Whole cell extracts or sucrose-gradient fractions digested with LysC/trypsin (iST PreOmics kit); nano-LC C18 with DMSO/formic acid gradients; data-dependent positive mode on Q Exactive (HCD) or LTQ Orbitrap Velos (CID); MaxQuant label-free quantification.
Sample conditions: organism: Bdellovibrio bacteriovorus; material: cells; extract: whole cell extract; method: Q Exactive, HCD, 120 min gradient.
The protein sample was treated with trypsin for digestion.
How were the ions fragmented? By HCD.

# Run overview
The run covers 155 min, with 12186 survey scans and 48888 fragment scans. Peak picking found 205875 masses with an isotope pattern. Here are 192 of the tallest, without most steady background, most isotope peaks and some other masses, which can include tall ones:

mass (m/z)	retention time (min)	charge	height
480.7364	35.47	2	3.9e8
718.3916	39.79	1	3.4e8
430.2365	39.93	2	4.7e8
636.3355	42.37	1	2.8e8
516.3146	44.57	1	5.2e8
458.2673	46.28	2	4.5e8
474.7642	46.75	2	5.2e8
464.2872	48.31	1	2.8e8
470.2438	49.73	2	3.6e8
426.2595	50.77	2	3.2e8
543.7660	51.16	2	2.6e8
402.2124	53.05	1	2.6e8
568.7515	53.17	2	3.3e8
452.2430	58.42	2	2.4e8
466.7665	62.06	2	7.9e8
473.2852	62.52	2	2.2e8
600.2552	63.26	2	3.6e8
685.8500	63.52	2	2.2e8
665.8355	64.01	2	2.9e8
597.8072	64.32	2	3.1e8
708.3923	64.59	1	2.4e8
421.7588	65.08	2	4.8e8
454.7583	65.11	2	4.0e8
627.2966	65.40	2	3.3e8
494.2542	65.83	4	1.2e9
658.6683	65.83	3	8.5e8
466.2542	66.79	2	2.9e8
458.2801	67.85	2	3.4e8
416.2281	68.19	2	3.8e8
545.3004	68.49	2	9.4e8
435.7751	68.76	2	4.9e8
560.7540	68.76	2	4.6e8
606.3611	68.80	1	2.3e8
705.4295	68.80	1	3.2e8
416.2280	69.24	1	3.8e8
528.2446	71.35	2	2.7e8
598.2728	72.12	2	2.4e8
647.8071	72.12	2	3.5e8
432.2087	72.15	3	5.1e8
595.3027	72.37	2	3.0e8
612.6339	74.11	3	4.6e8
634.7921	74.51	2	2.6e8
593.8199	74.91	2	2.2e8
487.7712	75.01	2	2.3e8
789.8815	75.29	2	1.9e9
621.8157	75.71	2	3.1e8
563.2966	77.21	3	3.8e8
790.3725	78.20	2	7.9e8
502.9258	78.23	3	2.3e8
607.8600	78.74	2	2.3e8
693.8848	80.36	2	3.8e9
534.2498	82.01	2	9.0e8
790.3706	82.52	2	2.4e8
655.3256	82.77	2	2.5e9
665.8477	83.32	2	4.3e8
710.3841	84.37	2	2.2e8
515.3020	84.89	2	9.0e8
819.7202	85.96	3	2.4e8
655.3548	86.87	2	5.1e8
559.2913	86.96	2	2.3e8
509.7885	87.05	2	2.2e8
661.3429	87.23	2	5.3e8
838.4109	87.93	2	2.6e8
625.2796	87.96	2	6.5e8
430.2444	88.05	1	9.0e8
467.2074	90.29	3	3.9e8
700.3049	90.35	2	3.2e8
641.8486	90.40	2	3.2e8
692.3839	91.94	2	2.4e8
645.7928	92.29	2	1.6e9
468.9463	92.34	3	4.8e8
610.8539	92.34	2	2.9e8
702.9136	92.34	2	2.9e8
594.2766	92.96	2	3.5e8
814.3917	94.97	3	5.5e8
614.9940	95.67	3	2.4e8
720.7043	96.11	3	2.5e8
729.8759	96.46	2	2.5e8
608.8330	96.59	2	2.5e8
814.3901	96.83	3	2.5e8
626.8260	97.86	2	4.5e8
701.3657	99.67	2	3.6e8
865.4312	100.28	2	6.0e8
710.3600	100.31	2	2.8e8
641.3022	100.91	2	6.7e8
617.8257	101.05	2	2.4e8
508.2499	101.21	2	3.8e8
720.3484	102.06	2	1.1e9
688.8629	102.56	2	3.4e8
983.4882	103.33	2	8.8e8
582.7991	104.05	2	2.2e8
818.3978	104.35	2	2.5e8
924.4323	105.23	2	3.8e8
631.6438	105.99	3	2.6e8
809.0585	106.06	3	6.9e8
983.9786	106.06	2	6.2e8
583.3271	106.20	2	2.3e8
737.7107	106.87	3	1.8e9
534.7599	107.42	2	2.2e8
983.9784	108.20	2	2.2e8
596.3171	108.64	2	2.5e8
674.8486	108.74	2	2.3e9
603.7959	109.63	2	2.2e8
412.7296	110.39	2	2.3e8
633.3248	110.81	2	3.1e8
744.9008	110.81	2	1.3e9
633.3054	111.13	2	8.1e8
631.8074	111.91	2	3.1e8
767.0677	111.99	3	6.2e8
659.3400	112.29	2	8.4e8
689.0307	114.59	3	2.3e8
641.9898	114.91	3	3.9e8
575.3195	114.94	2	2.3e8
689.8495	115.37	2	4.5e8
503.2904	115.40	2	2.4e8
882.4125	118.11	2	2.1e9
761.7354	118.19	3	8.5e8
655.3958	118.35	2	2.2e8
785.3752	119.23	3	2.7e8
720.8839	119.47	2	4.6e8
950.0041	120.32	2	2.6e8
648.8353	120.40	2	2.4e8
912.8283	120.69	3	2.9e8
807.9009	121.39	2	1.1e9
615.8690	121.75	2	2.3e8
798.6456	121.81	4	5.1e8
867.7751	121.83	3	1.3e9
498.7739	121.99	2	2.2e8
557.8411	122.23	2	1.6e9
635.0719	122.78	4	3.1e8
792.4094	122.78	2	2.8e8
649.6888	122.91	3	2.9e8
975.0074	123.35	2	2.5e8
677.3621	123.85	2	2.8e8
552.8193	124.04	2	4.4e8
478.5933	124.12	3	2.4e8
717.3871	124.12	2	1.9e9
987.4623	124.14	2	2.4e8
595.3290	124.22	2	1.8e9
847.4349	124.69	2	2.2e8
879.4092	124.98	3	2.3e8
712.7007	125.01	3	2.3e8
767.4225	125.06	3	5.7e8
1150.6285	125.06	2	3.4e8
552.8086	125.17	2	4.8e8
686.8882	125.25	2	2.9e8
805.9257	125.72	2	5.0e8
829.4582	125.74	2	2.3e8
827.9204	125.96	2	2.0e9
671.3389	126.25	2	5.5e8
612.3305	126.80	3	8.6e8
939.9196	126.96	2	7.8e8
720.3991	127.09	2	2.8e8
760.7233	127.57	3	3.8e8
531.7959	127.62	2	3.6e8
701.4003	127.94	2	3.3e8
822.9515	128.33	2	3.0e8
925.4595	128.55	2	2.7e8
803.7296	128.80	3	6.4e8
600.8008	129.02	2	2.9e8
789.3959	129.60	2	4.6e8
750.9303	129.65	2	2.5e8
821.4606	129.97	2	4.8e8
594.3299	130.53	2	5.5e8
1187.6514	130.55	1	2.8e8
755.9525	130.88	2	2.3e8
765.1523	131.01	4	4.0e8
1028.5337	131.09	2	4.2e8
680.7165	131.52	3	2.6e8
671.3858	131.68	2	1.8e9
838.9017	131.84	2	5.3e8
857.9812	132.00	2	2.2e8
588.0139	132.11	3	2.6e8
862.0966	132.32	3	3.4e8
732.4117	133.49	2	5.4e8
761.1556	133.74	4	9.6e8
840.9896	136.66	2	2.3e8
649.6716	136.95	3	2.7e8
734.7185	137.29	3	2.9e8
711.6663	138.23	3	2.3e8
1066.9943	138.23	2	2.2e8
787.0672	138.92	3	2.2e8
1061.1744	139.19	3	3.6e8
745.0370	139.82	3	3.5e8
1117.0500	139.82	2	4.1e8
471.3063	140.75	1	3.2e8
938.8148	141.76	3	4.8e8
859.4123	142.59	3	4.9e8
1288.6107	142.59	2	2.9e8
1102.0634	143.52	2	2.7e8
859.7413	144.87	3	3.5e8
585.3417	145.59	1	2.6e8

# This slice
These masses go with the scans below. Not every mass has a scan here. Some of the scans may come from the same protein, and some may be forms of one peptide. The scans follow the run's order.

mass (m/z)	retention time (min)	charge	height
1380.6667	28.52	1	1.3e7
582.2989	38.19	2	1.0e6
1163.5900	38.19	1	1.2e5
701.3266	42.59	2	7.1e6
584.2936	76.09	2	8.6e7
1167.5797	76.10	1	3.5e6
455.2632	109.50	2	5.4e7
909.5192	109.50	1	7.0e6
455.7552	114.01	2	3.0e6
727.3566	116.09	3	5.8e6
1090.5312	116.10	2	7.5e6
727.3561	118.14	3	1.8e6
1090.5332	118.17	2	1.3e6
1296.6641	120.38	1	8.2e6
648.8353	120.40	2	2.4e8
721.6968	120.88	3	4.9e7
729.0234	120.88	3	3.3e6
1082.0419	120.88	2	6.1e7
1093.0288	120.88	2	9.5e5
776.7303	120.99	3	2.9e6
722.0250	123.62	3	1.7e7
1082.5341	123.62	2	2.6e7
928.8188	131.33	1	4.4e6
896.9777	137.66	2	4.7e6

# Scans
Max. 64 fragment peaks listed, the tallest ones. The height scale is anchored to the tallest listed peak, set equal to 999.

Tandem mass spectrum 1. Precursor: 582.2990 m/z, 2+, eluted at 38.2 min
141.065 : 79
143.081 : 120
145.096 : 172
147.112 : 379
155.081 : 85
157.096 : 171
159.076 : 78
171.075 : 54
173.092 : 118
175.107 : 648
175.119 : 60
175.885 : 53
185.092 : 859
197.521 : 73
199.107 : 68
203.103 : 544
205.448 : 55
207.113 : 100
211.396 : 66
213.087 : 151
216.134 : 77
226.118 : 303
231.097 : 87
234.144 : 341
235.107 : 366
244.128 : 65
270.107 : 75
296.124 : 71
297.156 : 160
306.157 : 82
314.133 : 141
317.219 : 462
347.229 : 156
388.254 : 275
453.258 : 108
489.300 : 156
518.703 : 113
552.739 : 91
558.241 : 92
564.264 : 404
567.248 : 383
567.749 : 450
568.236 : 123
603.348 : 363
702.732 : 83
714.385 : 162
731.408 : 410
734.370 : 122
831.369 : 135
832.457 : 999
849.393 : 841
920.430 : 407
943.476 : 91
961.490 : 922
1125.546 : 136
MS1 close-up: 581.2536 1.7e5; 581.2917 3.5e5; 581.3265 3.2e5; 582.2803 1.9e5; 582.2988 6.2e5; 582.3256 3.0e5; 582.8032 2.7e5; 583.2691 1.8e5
Peak annotations: 145.096 (internal TA-CO) | 147.112 (y1) | 155.081 (internal TA-H2O) | 173.092 (internal TA) | 175.107 (a2) | 185.092 (b2-H2O) | 203.103 (b2) | 213.087 (internal TE-H2O) | 231.097 (internal TE) | 314.133 (b3-H2O) | 317.219 (y3) | 388.254 (y4) | 489.300 (y5) | 603.348 (y6) | 714.385 (y7-NH3) | 731.408 (y7) | 832.457 (y8) | 943.476 (y9-H2O) | 961.490 (y9)
Possible sequences:
1. TTETQNTAGLK: firm

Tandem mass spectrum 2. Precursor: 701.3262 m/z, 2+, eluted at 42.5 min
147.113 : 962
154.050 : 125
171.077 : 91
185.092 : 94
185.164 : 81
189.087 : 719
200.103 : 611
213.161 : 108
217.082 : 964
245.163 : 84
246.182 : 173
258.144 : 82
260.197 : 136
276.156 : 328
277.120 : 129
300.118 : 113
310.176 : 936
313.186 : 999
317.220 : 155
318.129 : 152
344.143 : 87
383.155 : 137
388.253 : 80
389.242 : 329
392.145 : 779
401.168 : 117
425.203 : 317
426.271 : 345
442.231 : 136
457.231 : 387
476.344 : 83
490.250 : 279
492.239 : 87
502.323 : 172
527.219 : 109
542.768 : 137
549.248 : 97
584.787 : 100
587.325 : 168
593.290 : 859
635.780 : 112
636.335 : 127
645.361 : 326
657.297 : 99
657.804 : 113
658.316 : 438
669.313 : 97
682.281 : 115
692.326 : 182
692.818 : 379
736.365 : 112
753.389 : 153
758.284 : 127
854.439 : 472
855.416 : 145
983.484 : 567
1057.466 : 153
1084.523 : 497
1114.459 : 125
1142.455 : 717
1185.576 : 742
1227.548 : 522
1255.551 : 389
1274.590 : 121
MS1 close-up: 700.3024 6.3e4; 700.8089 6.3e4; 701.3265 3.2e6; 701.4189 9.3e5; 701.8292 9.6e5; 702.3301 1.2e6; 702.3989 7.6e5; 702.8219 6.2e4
Peak annotations: none made
Possible sequences: unidentified

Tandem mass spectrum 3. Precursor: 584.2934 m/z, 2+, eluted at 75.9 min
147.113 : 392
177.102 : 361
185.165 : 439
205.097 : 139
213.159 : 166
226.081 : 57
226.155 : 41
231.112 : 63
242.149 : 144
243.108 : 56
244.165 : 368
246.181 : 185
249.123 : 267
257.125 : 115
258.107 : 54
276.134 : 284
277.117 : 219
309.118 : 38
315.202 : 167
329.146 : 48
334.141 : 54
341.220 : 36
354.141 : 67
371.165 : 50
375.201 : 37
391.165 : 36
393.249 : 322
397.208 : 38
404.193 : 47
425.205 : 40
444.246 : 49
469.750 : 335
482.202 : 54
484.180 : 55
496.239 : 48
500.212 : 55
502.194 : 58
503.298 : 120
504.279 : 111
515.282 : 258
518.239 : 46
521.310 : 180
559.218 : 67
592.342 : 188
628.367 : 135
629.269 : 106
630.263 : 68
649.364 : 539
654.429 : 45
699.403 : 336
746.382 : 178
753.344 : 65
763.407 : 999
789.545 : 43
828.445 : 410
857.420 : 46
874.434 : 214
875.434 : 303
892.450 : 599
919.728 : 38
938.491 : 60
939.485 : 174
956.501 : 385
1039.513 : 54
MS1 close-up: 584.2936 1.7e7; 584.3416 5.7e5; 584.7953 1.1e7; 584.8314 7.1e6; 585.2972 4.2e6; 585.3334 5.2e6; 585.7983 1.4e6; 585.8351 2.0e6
Peak annotations: 147.113 (y1) | 177.102 (internal GF-CO) | 205.097 (internal GF) | 243.108 (internal NGA) | 246.181 (y2) | 249.123 (internal FE-CO) | 257.125 (internal GAQ) | 276.134 (b3) | 277.117 (internal FE) | 334.141 (internal GFE) | 371.165 (internal NGAQ) | 375.201 (internal QFV) | 393.249 (y3) | 404.193 (internal GAQF) | 502.194 (b5-NH3) | 503.298 (y4-H2O) | 504.279 (y4-NH3) | 521.310 (y4) | 559.218 (b6-NH3) | 592.342 (y5) | 629.269 (b7-H2O) | 649.364 (y6) | 746.382 (y7-NH3) | 763.407 (y7) | 874.434 (y8-H2O) | 892.450 (y8) | 1039.513 (y9)
Possible sequences:
1. AGFENGAQFVK: firm

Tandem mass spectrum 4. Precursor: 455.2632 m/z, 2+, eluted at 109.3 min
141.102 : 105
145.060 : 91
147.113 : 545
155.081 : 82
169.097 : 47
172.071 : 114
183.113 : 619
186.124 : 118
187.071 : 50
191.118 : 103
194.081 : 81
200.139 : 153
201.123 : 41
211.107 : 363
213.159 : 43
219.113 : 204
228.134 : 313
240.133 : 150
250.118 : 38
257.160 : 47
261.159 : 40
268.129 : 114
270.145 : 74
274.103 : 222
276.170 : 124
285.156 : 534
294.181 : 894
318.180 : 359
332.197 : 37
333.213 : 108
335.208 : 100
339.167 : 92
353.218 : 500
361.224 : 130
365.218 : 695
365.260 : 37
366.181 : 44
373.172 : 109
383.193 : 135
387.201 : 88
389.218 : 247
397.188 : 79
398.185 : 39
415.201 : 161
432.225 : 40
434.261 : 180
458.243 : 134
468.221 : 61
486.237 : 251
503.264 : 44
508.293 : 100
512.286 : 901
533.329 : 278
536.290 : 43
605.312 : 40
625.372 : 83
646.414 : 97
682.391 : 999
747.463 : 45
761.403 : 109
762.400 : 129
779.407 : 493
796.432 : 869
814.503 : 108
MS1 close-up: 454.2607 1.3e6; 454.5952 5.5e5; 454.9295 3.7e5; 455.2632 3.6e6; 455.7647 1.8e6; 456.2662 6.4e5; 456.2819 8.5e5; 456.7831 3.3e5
Peak annotations: 147.113 (y1) | 172.071 (internal NG) | 191.118 (internal FA-CO) | 200.139 (a2) | 211.107 (b2-NH3) | 219.113 (internal FA) | 228.134 (b2) | 257.160 (a3) | 261.159 (internal LF) | 268.129 (b3-NH3) | 276.170 (y2-H2O) | 285.156 (b3) | 294.181 (y2) | 318.180 (internal GLF) | 332.197 (internal LFA) | 365.218 (y3) | 366.181 (internal FAF) | 389.218 (internal GLFA) | 432.225 (internal NGLF) | 512.286 (y4) | 625.372 (y5) | 682.391 (y6) | 779.407 (y7-NH3) | 796.432 (y7)
Possible sequences:
1. LNGLFAFK: firm

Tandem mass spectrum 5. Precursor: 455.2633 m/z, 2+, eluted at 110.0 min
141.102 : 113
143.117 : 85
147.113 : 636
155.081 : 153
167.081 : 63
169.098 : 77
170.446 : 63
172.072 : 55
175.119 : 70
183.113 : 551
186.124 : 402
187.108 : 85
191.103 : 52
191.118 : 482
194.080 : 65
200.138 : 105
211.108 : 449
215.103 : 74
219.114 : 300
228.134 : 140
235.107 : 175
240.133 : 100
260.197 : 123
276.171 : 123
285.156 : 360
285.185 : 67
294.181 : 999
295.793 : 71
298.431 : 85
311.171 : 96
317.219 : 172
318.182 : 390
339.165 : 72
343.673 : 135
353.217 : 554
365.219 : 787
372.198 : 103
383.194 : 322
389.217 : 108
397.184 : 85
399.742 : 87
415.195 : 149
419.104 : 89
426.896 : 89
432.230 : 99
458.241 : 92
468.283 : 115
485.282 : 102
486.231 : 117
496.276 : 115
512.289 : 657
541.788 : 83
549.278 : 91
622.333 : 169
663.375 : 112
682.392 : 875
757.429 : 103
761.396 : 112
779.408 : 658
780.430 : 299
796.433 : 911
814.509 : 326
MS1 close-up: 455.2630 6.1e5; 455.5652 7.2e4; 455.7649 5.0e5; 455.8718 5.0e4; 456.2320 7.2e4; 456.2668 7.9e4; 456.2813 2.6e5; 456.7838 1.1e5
Same precursor as scan 4. Recurring here: that scan's b2, b3, y1, y2, y3, y4, y6 and y7.
Peak annotations: 147.113 (y1) | 172.072 (internal NG) | 191.118 (internal FA-CO) | 200.138 (a2) | 211.108 (b2-NH3) | 219.114 (internal FA) | 228.134 (b2) | 276.171 (y2-H2O) | 285.156 (b3) | 294.181 (y2) | 318.182 (internal GLF) | 365.219 (y3) | 389.217 (internal GLFA) | 512.289 (y4) | 682.392 (y6) | 779.408 (y7-NH3) | 796.433 (y7)
Possible sequences:
1. LNGLFAFK: firm

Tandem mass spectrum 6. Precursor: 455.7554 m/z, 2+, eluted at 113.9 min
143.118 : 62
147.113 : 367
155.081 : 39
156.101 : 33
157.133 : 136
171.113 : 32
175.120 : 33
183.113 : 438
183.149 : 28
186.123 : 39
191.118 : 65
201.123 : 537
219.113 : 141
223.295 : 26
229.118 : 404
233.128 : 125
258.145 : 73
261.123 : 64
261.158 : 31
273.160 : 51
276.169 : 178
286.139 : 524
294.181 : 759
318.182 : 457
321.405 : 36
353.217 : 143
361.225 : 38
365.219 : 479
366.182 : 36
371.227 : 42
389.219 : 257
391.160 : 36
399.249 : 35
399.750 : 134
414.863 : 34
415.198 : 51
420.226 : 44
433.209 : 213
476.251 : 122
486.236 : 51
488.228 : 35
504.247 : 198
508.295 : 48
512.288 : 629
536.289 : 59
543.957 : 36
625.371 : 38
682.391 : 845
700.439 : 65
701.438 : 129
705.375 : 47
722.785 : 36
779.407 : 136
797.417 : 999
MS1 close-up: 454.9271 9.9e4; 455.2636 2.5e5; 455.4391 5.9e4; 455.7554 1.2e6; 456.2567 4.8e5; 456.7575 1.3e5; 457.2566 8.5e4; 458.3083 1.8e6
Compared with scan 5, this peptide measures about 0.98 Da heavier. Recurring here: scan 5's y1, y2, y3, y4 and y6. Shifted by that mass: scan 5's b2 to 229.118, b3 to 286.139, y7 to 797.417.
Peak annotations: 143.118 (internal GL-CO) | 147.113 (y1) | 171.113 (internal GL) | 191.118 (internal FA-CO) | 201.123 (a2) | 219.113 (internal FA) | 229.118 (b2) | 258.145 (a3) | 261.158 (internal LF) | 276.169 (y2-H2O) | 286.139 (b3) | 294.181 (y2) | 318.182 (internal GLF) | 365.219 (y3) | 366.182 (internal FAF) | 389.219 (internal GLFA) | 433.209 (internal N[Deamidated]GLF) | 512.288 (y4) | 625.371 (y5) | 682.391 (y6) | 797.417 (y7)
Possible sequences:
1. LN[Deamidated]GLFAFK: firm

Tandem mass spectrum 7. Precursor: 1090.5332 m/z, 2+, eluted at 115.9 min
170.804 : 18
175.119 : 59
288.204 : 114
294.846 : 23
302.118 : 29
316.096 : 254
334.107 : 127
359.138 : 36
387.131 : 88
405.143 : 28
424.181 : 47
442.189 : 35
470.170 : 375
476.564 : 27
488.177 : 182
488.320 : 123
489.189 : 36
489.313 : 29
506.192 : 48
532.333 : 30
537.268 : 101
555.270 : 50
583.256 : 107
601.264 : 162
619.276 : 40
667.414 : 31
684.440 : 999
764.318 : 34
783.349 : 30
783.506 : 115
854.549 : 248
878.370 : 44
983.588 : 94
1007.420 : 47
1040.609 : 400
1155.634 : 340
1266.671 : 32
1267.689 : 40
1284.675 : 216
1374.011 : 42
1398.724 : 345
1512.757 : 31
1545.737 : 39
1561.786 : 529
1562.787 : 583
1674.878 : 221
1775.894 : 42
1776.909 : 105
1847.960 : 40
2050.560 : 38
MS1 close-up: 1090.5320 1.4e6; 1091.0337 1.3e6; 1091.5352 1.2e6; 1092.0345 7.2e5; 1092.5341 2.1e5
Peak annotations: 175.119 (y1) | 288.204 (y2) | 316.096 (b3-H2O) | 334.107 (b3) | 387.131 (b4-H2O) | 405.143 (b4) | 488.177 (b5-H2O) | 488.320 (y4) | 506.192 (b5) | 601.264 (b6-H2O) | 619.276 (b6) | 667.414 (y6-NH3) | 684.440 (y6) | 783.506 (y7) | 854.549 (y8) | 878.370 (b8-H2O) | 983.588 (y9) | 1007.420 (b9-H2O) | 1040.609 (y10) | 1155.634 (y11) | 1266.671 (y12-H2O) | 1284.675 (y12) | 1398.724 (y13) | 1561.786 (y14) | 1562.787 (y14 isotope) | 1674.878 (y15)
Possible sequences:
1. EGM[Oxidation]ATIYNEN[Deamidated]GEAVPVTVLR: firm

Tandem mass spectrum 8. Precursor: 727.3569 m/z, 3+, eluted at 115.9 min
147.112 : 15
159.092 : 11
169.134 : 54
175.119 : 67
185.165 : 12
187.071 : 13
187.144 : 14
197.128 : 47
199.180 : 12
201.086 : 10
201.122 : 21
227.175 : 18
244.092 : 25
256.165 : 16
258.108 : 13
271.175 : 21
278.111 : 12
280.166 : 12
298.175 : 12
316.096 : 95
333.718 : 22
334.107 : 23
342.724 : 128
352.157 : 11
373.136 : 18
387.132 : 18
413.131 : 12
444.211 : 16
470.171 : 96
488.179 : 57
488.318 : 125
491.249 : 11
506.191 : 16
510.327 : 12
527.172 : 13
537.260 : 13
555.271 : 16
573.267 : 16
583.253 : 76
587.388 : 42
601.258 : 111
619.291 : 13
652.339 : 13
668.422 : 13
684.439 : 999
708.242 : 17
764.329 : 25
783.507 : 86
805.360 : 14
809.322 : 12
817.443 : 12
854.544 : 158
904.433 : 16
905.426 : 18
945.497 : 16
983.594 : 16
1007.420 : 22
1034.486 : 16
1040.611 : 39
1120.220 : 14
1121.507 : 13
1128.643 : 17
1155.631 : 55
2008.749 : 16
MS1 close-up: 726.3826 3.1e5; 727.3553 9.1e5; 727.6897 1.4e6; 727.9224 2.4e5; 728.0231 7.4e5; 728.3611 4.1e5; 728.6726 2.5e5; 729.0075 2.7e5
Same neutral mass as scan 7, at another charge and at about the same time. Shared peaks include scan 7's y1, y4, y6, y7, y8, y9, y10 and y11.
Peak annotations: 169.134 (internal VP-CO) | 175.119 (y1) | 187.071 (b2) | 197.128 (internal VP) | 201.086 (internal EA) | 201.122 (internal VT) | 244.092 (internal NE) | 258.108 (internal GEA) | 271.175 (y2-NH3) | 278.111 (internal YN) | 280.166 (internal PVT-H2O) | 298.175 (internal PVT) | 316.096 (b3-H2O) | 333.718 (y6-H2O++) | 334.107 (b3) | 342.724 (y6++) | 373.136 (internal N[Deamidated]GEA) | 387.132 (b4-H2O) | 488.179 (b5-H2O) | 488.318 (y4) | 506.191 (b5) | 510.327 (internal PVTVL) | 587.388 (y5) | 684.439 (y6) | 764.329 (b7-H2O) | 783.507 (y7) | 854.544 (y8) | 983.594 (y9) | 1007.420 (b9-H2O) | 1040.611 (y10) | 1155.631 (y11)
Possible sequences:
1. EGM[Oxidation]ATIYNEN[Deamidated]GEAVPVTVLR: good

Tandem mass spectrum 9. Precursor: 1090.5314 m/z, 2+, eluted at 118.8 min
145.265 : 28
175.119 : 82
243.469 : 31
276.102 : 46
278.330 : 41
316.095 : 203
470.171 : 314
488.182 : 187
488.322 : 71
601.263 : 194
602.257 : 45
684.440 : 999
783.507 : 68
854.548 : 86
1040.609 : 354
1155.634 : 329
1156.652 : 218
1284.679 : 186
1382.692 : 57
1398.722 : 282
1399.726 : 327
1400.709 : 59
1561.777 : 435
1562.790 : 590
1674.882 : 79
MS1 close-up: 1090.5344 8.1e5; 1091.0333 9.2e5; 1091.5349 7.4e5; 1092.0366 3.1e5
Same neutral mass as scan 8, at another charge, but 3 min later. The peaks in common include that scan's y1, y4, y6, y7, y8, y10 and y11.
Peak annotations: 175.119 (y1) | 276.102 (internal GM[Oxidation]A) | 316.095 (b3-H2O) | 488.182 (b5-H2O) | 488.322 (y4) | 601.263 (b6-H2O) | 684.440 (y6) | 783.507 (y7) | 854.548 (y8) | 1040.609 (y10) | 1155.634 (y11) | 1284.679 (y12) | 1398.722 (y13) | 1399.726 (y13 isotope) | 1561.777 (y14) | 1562.790 (y14 isotope) | 1674.882 (y15)
Possible sequences:
1. EGM[Oxidation]ATIYNEN[Deamidated]GEAVPVTVLR: firm

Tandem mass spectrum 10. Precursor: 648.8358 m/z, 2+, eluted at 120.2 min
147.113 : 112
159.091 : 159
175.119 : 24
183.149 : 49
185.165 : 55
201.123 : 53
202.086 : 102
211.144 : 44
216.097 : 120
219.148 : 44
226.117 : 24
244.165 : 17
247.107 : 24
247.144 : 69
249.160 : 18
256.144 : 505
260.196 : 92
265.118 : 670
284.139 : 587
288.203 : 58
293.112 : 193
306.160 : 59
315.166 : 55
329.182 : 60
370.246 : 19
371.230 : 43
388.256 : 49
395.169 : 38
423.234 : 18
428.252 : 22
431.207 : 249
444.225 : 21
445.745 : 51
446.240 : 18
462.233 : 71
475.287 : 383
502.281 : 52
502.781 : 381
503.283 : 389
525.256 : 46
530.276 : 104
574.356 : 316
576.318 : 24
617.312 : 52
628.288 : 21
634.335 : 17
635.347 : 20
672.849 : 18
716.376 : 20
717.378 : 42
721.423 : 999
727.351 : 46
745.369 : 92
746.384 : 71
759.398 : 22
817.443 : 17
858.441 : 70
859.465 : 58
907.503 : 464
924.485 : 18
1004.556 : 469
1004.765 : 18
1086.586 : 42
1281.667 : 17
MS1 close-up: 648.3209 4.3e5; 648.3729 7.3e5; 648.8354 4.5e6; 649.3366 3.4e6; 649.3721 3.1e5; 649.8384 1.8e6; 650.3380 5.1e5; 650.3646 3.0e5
Peak annotations: 147.113 (y1) | 159.091 (immonium W) | 216.097 (internal SQ) | 219.148 (internal FV-CO) | 247.144 (internal FV) | 256.144 (internal PW-CO) | 260.196 (y2) | 265.118 (a2) | 284.139 (internal PW) | 293.112 (b2) | 315.166 (internal VSQ) | 329.182 (internal SQI) | 370.246 (y3-H2O) | 371.230 (y3-NH3) | 388.256 (y3) | 428.252 (internal VSQI) | 431.207 (internal PWF) | 445.745 (y7-NH3++) | 462.233 (internal FVSQ) | 475.287 (y4) | 502.781 (y8++) | 503.283 (y8++ isotope) | 530.276 (internal PWFV) | 574.356 (y5) | 721.423 (y6) | 745.369 (internal PWFVSQ) | 907.503 (y7) | 1004.556 (y8)
Possible sequences:
1. YEPWFVSQIK: firm

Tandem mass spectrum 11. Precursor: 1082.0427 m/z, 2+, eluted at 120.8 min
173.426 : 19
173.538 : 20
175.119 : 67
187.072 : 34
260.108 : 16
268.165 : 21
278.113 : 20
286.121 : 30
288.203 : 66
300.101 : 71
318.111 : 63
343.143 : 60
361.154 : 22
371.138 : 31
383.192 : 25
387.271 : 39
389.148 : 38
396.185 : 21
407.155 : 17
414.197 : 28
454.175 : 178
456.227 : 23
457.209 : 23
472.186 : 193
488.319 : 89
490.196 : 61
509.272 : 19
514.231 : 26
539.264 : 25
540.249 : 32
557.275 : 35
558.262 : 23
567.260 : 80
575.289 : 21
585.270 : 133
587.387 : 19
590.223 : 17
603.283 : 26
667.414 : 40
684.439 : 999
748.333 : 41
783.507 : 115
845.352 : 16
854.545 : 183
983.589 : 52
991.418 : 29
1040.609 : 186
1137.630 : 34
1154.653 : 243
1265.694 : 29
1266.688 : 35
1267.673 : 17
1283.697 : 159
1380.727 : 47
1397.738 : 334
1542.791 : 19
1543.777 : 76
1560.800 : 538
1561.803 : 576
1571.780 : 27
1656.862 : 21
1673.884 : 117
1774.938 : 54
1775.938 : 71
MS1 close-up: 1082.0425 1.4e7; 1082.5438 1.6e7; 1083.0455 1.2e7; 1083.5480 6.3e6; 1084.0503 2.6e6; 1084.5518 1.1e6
Against scan 9, the neutral mass is about 16.98 Da lighter. Shared peaks include that scan's y1, y4, y6, y7, y8 and y10.
Peak annotations: 175.119 (y1) | 187.072 (b2) | 260.108 (internal GMA) | 268.165 (internal AVP) | 278.113 (internal YN) | 288.203 (y2) | 300.101 (b3-H2O) | 318.111 (b3) | 361.154 (a4) | 371.138 (b4-H2O) | 387.271 (y3) | 389.148 (b4) | 407.155 (internal YNE) | 472.186 (b5-H2O) | 488.319 (y4) | 490.196 (b5) | 575.289 (a6) | 585.270 (b6-H2O) | 587.387 (y5) | 603.283 (b6) | 667.414 (y6-NH3) | 684.439 (y6) | 748.333 (b7-H2O) | 783.507 (y7) | 854.545 (y8) | 983.589 (y9) | 991.418 (b9-H2O) | 1040.609 (y10) | 1137.630 (y11-NH3) | 1154.653 (y11) | 1265.694 (y12-H2O) | 1266.688 (y12-H2O isotope) | 1283.697 (y12) | 1397.738 (y13) | 1542.791 (y14-H2O) | 1543.777 (y14-NH3) | 1560.800 (y14) | 1561.803 (y14 isotope) | 1656.862 (y15-NH3) | 1673.884 (y15) | 1774.938 (y16) | 1775.938 (y16 isotope)
Possible sequences:
1. EGMATIYNENGEAVPVTVLR: firm

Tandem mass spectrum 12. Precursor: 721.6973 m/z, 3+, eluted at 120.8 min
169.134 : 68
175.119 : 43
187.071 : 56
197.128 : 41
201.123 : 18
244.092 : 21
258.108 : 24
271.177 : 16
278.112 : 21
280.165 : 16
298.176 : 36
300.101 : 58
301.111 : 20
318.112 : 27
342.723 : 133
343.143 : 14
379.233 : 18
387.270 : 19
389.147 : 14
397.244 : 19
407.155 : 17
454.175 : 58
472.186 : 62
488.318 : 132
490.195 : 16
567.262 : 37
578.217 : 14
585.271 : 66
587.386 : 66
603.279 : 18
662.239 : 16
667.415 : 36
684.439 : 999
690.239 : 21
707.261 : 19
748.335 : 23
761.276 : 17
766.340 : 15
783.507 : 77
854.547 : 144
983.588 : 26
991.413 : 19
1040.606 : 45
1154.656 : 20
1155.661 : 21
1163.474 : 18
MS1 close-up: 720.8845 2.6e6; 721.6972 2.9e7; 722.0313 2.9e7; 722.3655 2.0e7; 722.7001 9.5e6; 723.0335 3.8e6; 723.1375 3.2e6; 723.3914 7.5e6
Same neutral mass as scan 11, at another charge and at about the same time. Shared peaks include scan 11's y4, y5, y6, y7, y8, y9, y10 and y11.
Peak annotations: 169.134 (internal VP-CO) | 175.119 (y1) | 187.071 (b2) | 197.128 (internal VP) | 201.123 (internal VT) | 244.092 (internal NE) | 258.108 (internal GEA) | 271.177 (y2-NH3) | 278.112 (internal YN) | 280.165 (internal PVT-H2O) | 298.176 (internal PVT) | 300.101 (b3-H2O) | 301.111 (internal ENG) | 318.112 (b3) | 342.723 (y6++) | 387.270 (y3) | 389.147 (b4) | 397.244 (internal VPVT) | 407.155 (internal YNE) | 472.186 (b5-H2O) | 488.318 (y4) | 490.195 (b5) | 585.271 (b6-H2O) | 587.386 (y5) | 603.279 (b6) | 667.415 (y6-NH3) | 684.439 (y6) | 748.335 (b7-H2O) | 766.340 (b7) | 783.507 (y7) | 854.547 (y8) | 983.588 (y9) | 991.413 (b9-H2O) | 1040.606 (y10) | 1154.656 (y11) | 1155.661 (y11 isotope) | 1163.474 (b11-NH3)
Possible sequences:
1. EGMATIYNENGEAVPVTVLR: firm

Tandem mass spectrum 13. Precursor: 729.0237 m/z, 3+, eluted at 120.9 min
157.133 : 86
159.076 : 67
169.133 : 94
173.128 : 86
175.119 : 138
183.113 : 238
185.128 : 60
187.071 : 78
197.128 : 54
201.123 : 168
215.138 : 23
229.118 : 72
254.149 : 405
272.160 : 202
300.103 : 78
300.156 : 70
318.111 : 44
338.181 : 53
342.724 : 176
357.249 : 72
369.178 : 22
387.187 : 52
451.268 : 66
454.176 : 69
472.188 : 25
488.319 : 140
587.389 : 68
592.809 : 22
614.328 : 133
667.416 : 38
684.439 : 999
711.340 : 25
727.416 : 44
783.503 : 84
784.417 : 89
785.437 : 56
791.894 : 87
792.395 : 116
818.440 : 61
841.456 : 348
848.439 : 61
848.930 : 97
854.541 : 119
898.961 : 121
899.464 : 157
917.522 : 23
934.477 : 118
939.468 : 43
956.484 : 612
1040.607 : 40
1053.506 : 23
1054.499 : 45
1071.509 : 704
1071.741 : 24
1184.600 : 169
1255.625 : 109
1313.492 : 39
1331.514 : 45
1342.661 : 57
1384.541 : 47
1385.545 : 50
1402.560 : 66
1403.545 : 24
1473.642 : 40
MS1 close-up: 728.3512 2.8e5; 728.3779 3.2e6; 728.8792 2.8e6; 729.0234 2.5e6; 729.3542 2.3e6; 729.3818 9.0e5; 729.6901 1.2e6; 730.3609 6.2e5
Relative to scan 11, this peptide measures about 21.98 Da heavier. Recurring here: scan 11's b3, y1, y4, y5, y6, y7, y8 and y10.
Peak annotations: 159.076 (a2) | 175.119 (y1) | 187.071 (b2) | 300.103 (b3-H2O) | 300.156 (internal EAV) | 318.111 (b3) | 342.724 (y6++) | 472.188 (b5-H2O) | 488.319 (y4) | 587.389 (y5) | 667.416 (y6-NH3) | 684.439 (y6) | 783.503 (y7) | 791.894 (y14++) | 792.395 (y14++ isotope) | 848.439 (y15++) | 854.541 (y8) | 898.961 (y16++) | 899.464 (y16++ isotope) | 934.477 (y17++) | 1040.607 (y10) | 1313.492 (b12-H2O) | 1331.514 (b12) | 1384.541 (b13-H2O) | 1385.545 (b13-H2O isotope) | 1402.560 (b13)
Possible sequences:
1. EGMATIYNENGEAVPVTVLR and a sodium ion in place of a proton (+21.982 Da), position not fixed by the fragments: good

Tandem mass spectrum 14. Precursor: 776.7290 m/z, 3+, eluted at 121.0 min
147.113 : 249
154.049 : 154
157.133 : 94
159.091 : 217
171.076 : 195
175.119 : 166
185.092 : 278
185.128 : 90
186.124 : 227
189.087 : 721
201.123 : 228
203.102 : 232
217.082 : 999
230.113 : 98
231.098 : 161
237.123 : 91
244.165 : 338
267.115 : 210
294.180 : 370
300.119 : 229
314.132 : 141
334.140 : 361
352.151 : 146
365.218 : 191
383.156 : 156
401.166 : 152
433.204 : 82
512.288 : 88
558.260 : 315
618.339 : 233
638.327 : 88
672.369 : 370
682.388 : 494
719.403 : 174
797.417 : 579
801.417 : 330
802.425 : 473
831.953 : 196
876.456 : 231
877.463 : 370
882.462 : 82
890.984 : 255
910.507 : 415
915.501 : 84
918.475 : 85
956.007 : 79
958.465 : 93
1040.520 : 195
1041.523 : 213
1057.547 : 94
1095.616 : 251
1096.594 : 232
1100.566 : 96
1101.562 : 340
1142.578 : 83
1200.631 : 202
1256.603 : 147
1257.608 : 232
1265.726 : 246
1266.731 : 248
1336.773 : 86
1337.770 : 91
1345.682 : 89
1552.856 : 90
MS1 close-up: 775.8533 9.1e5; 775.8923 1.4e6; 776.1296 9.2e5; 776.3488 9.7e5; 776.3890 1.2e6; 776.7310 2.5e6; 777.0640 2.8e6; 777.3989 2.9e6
Relative to scan 5, the neutral mass is about 1418.65 Da heavier. The peaks in common include that scan's y1, y2, y3, y4 and y6.
Peak annotations: 147.113 (y1) | 189.087 (a2) | 217.082 (b2) | 230.113 (internal TAG) | 294.180 (y2) | 300.119 (b3-H2O) | 365.218 (y3) | 401.166 (b4-H2O) | 512.288 (y4) | 682.388 (y6) | 719.403 (y13++) | 831.953 (y15-NH3++) | 882.462 (y16-NH3++) | 890.984 (y16++) | 1095.616 (y9) | 1265.726 (y11) | 1266.731 (y11 isotope) | 1336.773 (y12) | 1337.770 (y12 isotope)
Possible sequences:
1. SETTETQNTAGLK[Carboxymethyl]LNGLFAFK: fair

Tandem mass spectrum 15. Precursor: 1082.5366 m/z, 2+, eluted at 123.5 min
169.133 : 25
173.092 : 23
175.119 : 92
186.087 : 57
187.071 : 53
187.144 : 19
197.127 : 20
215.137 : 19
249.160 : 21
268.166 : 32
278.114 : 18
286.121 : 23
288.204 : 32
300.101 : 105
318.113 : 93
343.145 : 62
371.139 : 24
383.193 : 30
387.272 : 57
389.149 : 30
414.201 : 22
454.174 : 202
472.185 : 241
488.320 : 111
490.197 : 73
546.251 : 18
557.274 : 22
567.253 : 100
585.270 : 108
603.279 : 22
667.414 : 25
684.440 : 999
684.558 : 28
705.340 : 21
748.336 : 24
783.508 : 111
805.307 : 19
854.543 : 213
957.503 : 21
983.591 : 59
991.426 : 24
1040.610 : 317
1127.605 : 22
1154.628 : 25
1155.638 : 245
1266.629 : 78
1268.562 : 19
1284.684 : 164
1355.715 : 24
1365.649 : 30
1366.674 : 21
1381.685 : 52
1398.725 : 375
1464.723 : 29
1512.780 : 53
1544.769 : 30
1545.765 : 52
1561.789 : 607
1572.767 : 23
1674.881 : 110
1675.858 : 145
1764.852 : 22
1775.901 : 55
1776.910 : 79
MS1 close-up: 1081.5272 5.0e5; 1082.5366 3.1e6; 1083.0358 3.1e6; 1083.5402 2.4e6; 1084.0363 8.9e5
Against scan 11, this peptide measures about 0.99 Da heavier. Recurring here: that scan's y2, y3, y4, y6, y7, y8, y9 and y10. Moved by the same mass: scan 11's y11 to 1155.638, y12 to 1284.684, y13 to 1398.725, y14 to 1561.789, y15 to 1674.881.
Peak annotations: 169.133 (internal VP-CO) | 173.092 (internal AT) | 175.119 (y1) | 187.071 (b2) | 187.144 (internal TI-CO) | 197.127 (internal VP) | 215.137 (internal TI) | 268.166 (internal AVP) | 278.114 (internal YN) | 288.204 (y2) | 300.101 (b3-H2O) | 318.113 (b3) | 371.139 (b4-H2O) | 387.272 (y3) | 389.149 (b4) | 472.185 (b5-H2O) | 488.320 (y4) | 490.197 (b5) | 585.270 (b6-H2O) | 603.279 (b6) | 667.414 (y6-NH3) | 684.440 (y6) | 748.336 (b7-H2O) | 783.508 (y7) | 854.543 (y8) | 983.591 (y9) | 991.426 (b9-H2O) | 1040.610 (y10) | 1155.638 (y11) | 1284.684 (y12) | 1381.685 (y13-NH3) | 1398.725 (y13) | 1544.769 (y14-NH3) | 1545.765 (y14-NH3 isotope) | 1561.789 (y14) | 1674.881 (y15)
Possible sequences:
1. EGMATIYNEN[Deamidated]GEAVPVTVLR: firm

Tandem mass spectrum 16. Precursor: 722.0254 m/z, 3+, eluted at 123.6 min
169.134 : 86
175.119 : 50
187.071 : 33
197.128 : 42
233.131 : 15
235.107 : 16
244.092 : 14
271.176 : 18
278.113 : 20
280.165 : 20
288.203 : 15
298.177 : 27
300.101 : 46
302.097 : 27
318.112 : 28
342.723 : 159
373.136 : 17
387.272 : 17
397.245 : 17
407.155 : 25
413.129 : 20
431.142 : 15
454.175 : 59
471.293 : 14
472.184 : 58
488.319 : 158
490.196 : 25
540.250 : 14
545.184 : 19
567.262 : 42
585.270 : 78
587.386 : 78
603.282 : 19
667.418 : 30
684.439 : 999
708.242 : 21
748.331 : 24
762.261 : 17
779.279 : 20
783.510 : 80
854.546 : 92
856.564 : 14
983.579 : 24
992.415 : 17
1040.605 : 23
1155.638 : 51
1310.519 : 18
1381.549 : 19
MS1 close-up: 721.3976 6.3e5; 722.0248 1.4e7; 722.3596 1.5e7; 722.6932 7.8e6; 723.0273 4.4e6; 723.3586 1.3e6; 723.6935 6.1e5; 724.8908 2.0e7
The same neutral mass as scan 15, at another charge and at about the same time. The peaks in common include that scan's y3, y4, y6, y7, y8, y9, y10 and y11.
Peak annotations: 169.134 (internal VP-CO) | 175.119 (y1) | 187.071 (b2) | 197.128 (internal VP) | 244.092 (internal NE) | 271.176 (y2-NH3) | 278.113 (internal YN) | 280.165 (internal PVT-H2O) | 288.203 (y2) | 298.177 (internal PVT) | 300.101 (b3-H2O) | 302.097 (internal EN[Deamidated]G) | 318.112 (b3) | 342.723 (y6++) | 373.136 (internal N[Deamidated]GEA) | 387.272 (y3) | 397.245 (internal VPVT) | 407.155 (internal YNE) | 431.142 (internal EN[Deamidated]GE) | 471.293 (y4-NH3) | 472.184 (b5-H2O) | 488.319 (y4) | 490.196 (b5) | 585.270 (b6-H2O) | 587.386 (y5) | 603.282 (b6) | 667.418 (y6-NH3) | 684.439 (y6) | 748.331 (b7-H2O) | 783.510 (y7) | 854.546 (y8) | 983.579 (y9) | 1040.605 (y10) | 1155.638 (y11) | 1310.519 (b12) | 1381.549 (b13)
Possible sequences:
1. EGMATIYNEN[Deamidated]GEAVPVTVLR: firm

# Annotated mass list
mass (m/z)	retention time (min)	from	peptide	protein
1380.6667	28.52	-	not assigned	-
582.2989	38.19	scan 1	TTETQNTAGLK	rplC
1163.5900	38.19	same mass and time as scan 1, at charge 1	TTETQNTAGLK	rplC
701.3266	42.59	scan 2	not assigned	-
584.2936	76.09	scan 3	AGFENGAQFVK	rplC
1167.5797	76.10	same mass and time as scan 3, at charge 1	AGFENGAQFVK	rplC
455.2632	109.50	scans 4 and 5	LNGLFAFK	rplC
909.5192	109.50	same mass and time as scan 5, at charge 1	LNGLFAFK	rplC
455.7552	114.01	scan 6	LN[Deamidated]GLFAFK	rplC
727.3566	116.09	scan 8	EGM[Oxidation]ATIYNEN[Deamidated]GEAVPVTVLR	rplC
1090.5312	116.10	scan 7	EGM[Oxidation]ATIYNEN[Deamidated]GEAVPVTVLR	rplC
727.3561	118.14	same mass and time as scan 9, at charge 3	EGM[Oxidation]ATIYNEN[Deamidated]GEAVPVTVLR	rplC
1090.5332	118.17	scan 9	EGM[Oxidation]ATIYNEN[Deamidated]GEAVPVTVLR	rplC
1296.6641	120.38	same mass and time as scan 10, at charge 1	YEPWFVSQIK	rplC
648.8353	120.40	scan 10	YEPWFVSQIK	rplC
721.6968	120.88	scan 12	EGMATIYNENGEAVPVTVLR	rplC
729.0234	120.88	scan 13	EGMATIYNENGEAVPVTVLR, carrying a sodium ion in place of a proton (+21.982 Da) at an undetermined site	rplC
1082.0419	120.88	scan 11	EGMATIYNENGEAVPVTVLR	rplC
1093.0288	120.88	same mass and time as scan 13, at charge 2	EGMATIYNENGEAVPVTVLR with a sodium ion in place of a proton (+21.982 Da) (unlocalised)	rplC
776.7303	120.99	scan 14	SETTETQNTAGLK[Carboxymethyl]LNGLFAFK (uncertain)	rplC, if the peptide is right
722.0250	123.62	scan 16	EGMATIYNEN[Deamidated]GEAVPVTVLR	rplC
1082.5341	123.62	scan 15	EGMATIYNEN[Deamidated]GEAVPVTVLR	rplC
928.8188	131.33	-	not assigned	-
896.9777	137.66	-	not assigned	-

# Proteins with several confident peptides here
- Scans 1, 3, 4, 5, 6, 7, 8, 9, 10, 11, 12, 13, 15 and 16: 5 peptides of Large ribosomal subunit protein uL3 (rplC, Q6MJ15). These scans cover residues 4-52 and 85-95 of its 220 residues. Scan 14 may belong here too.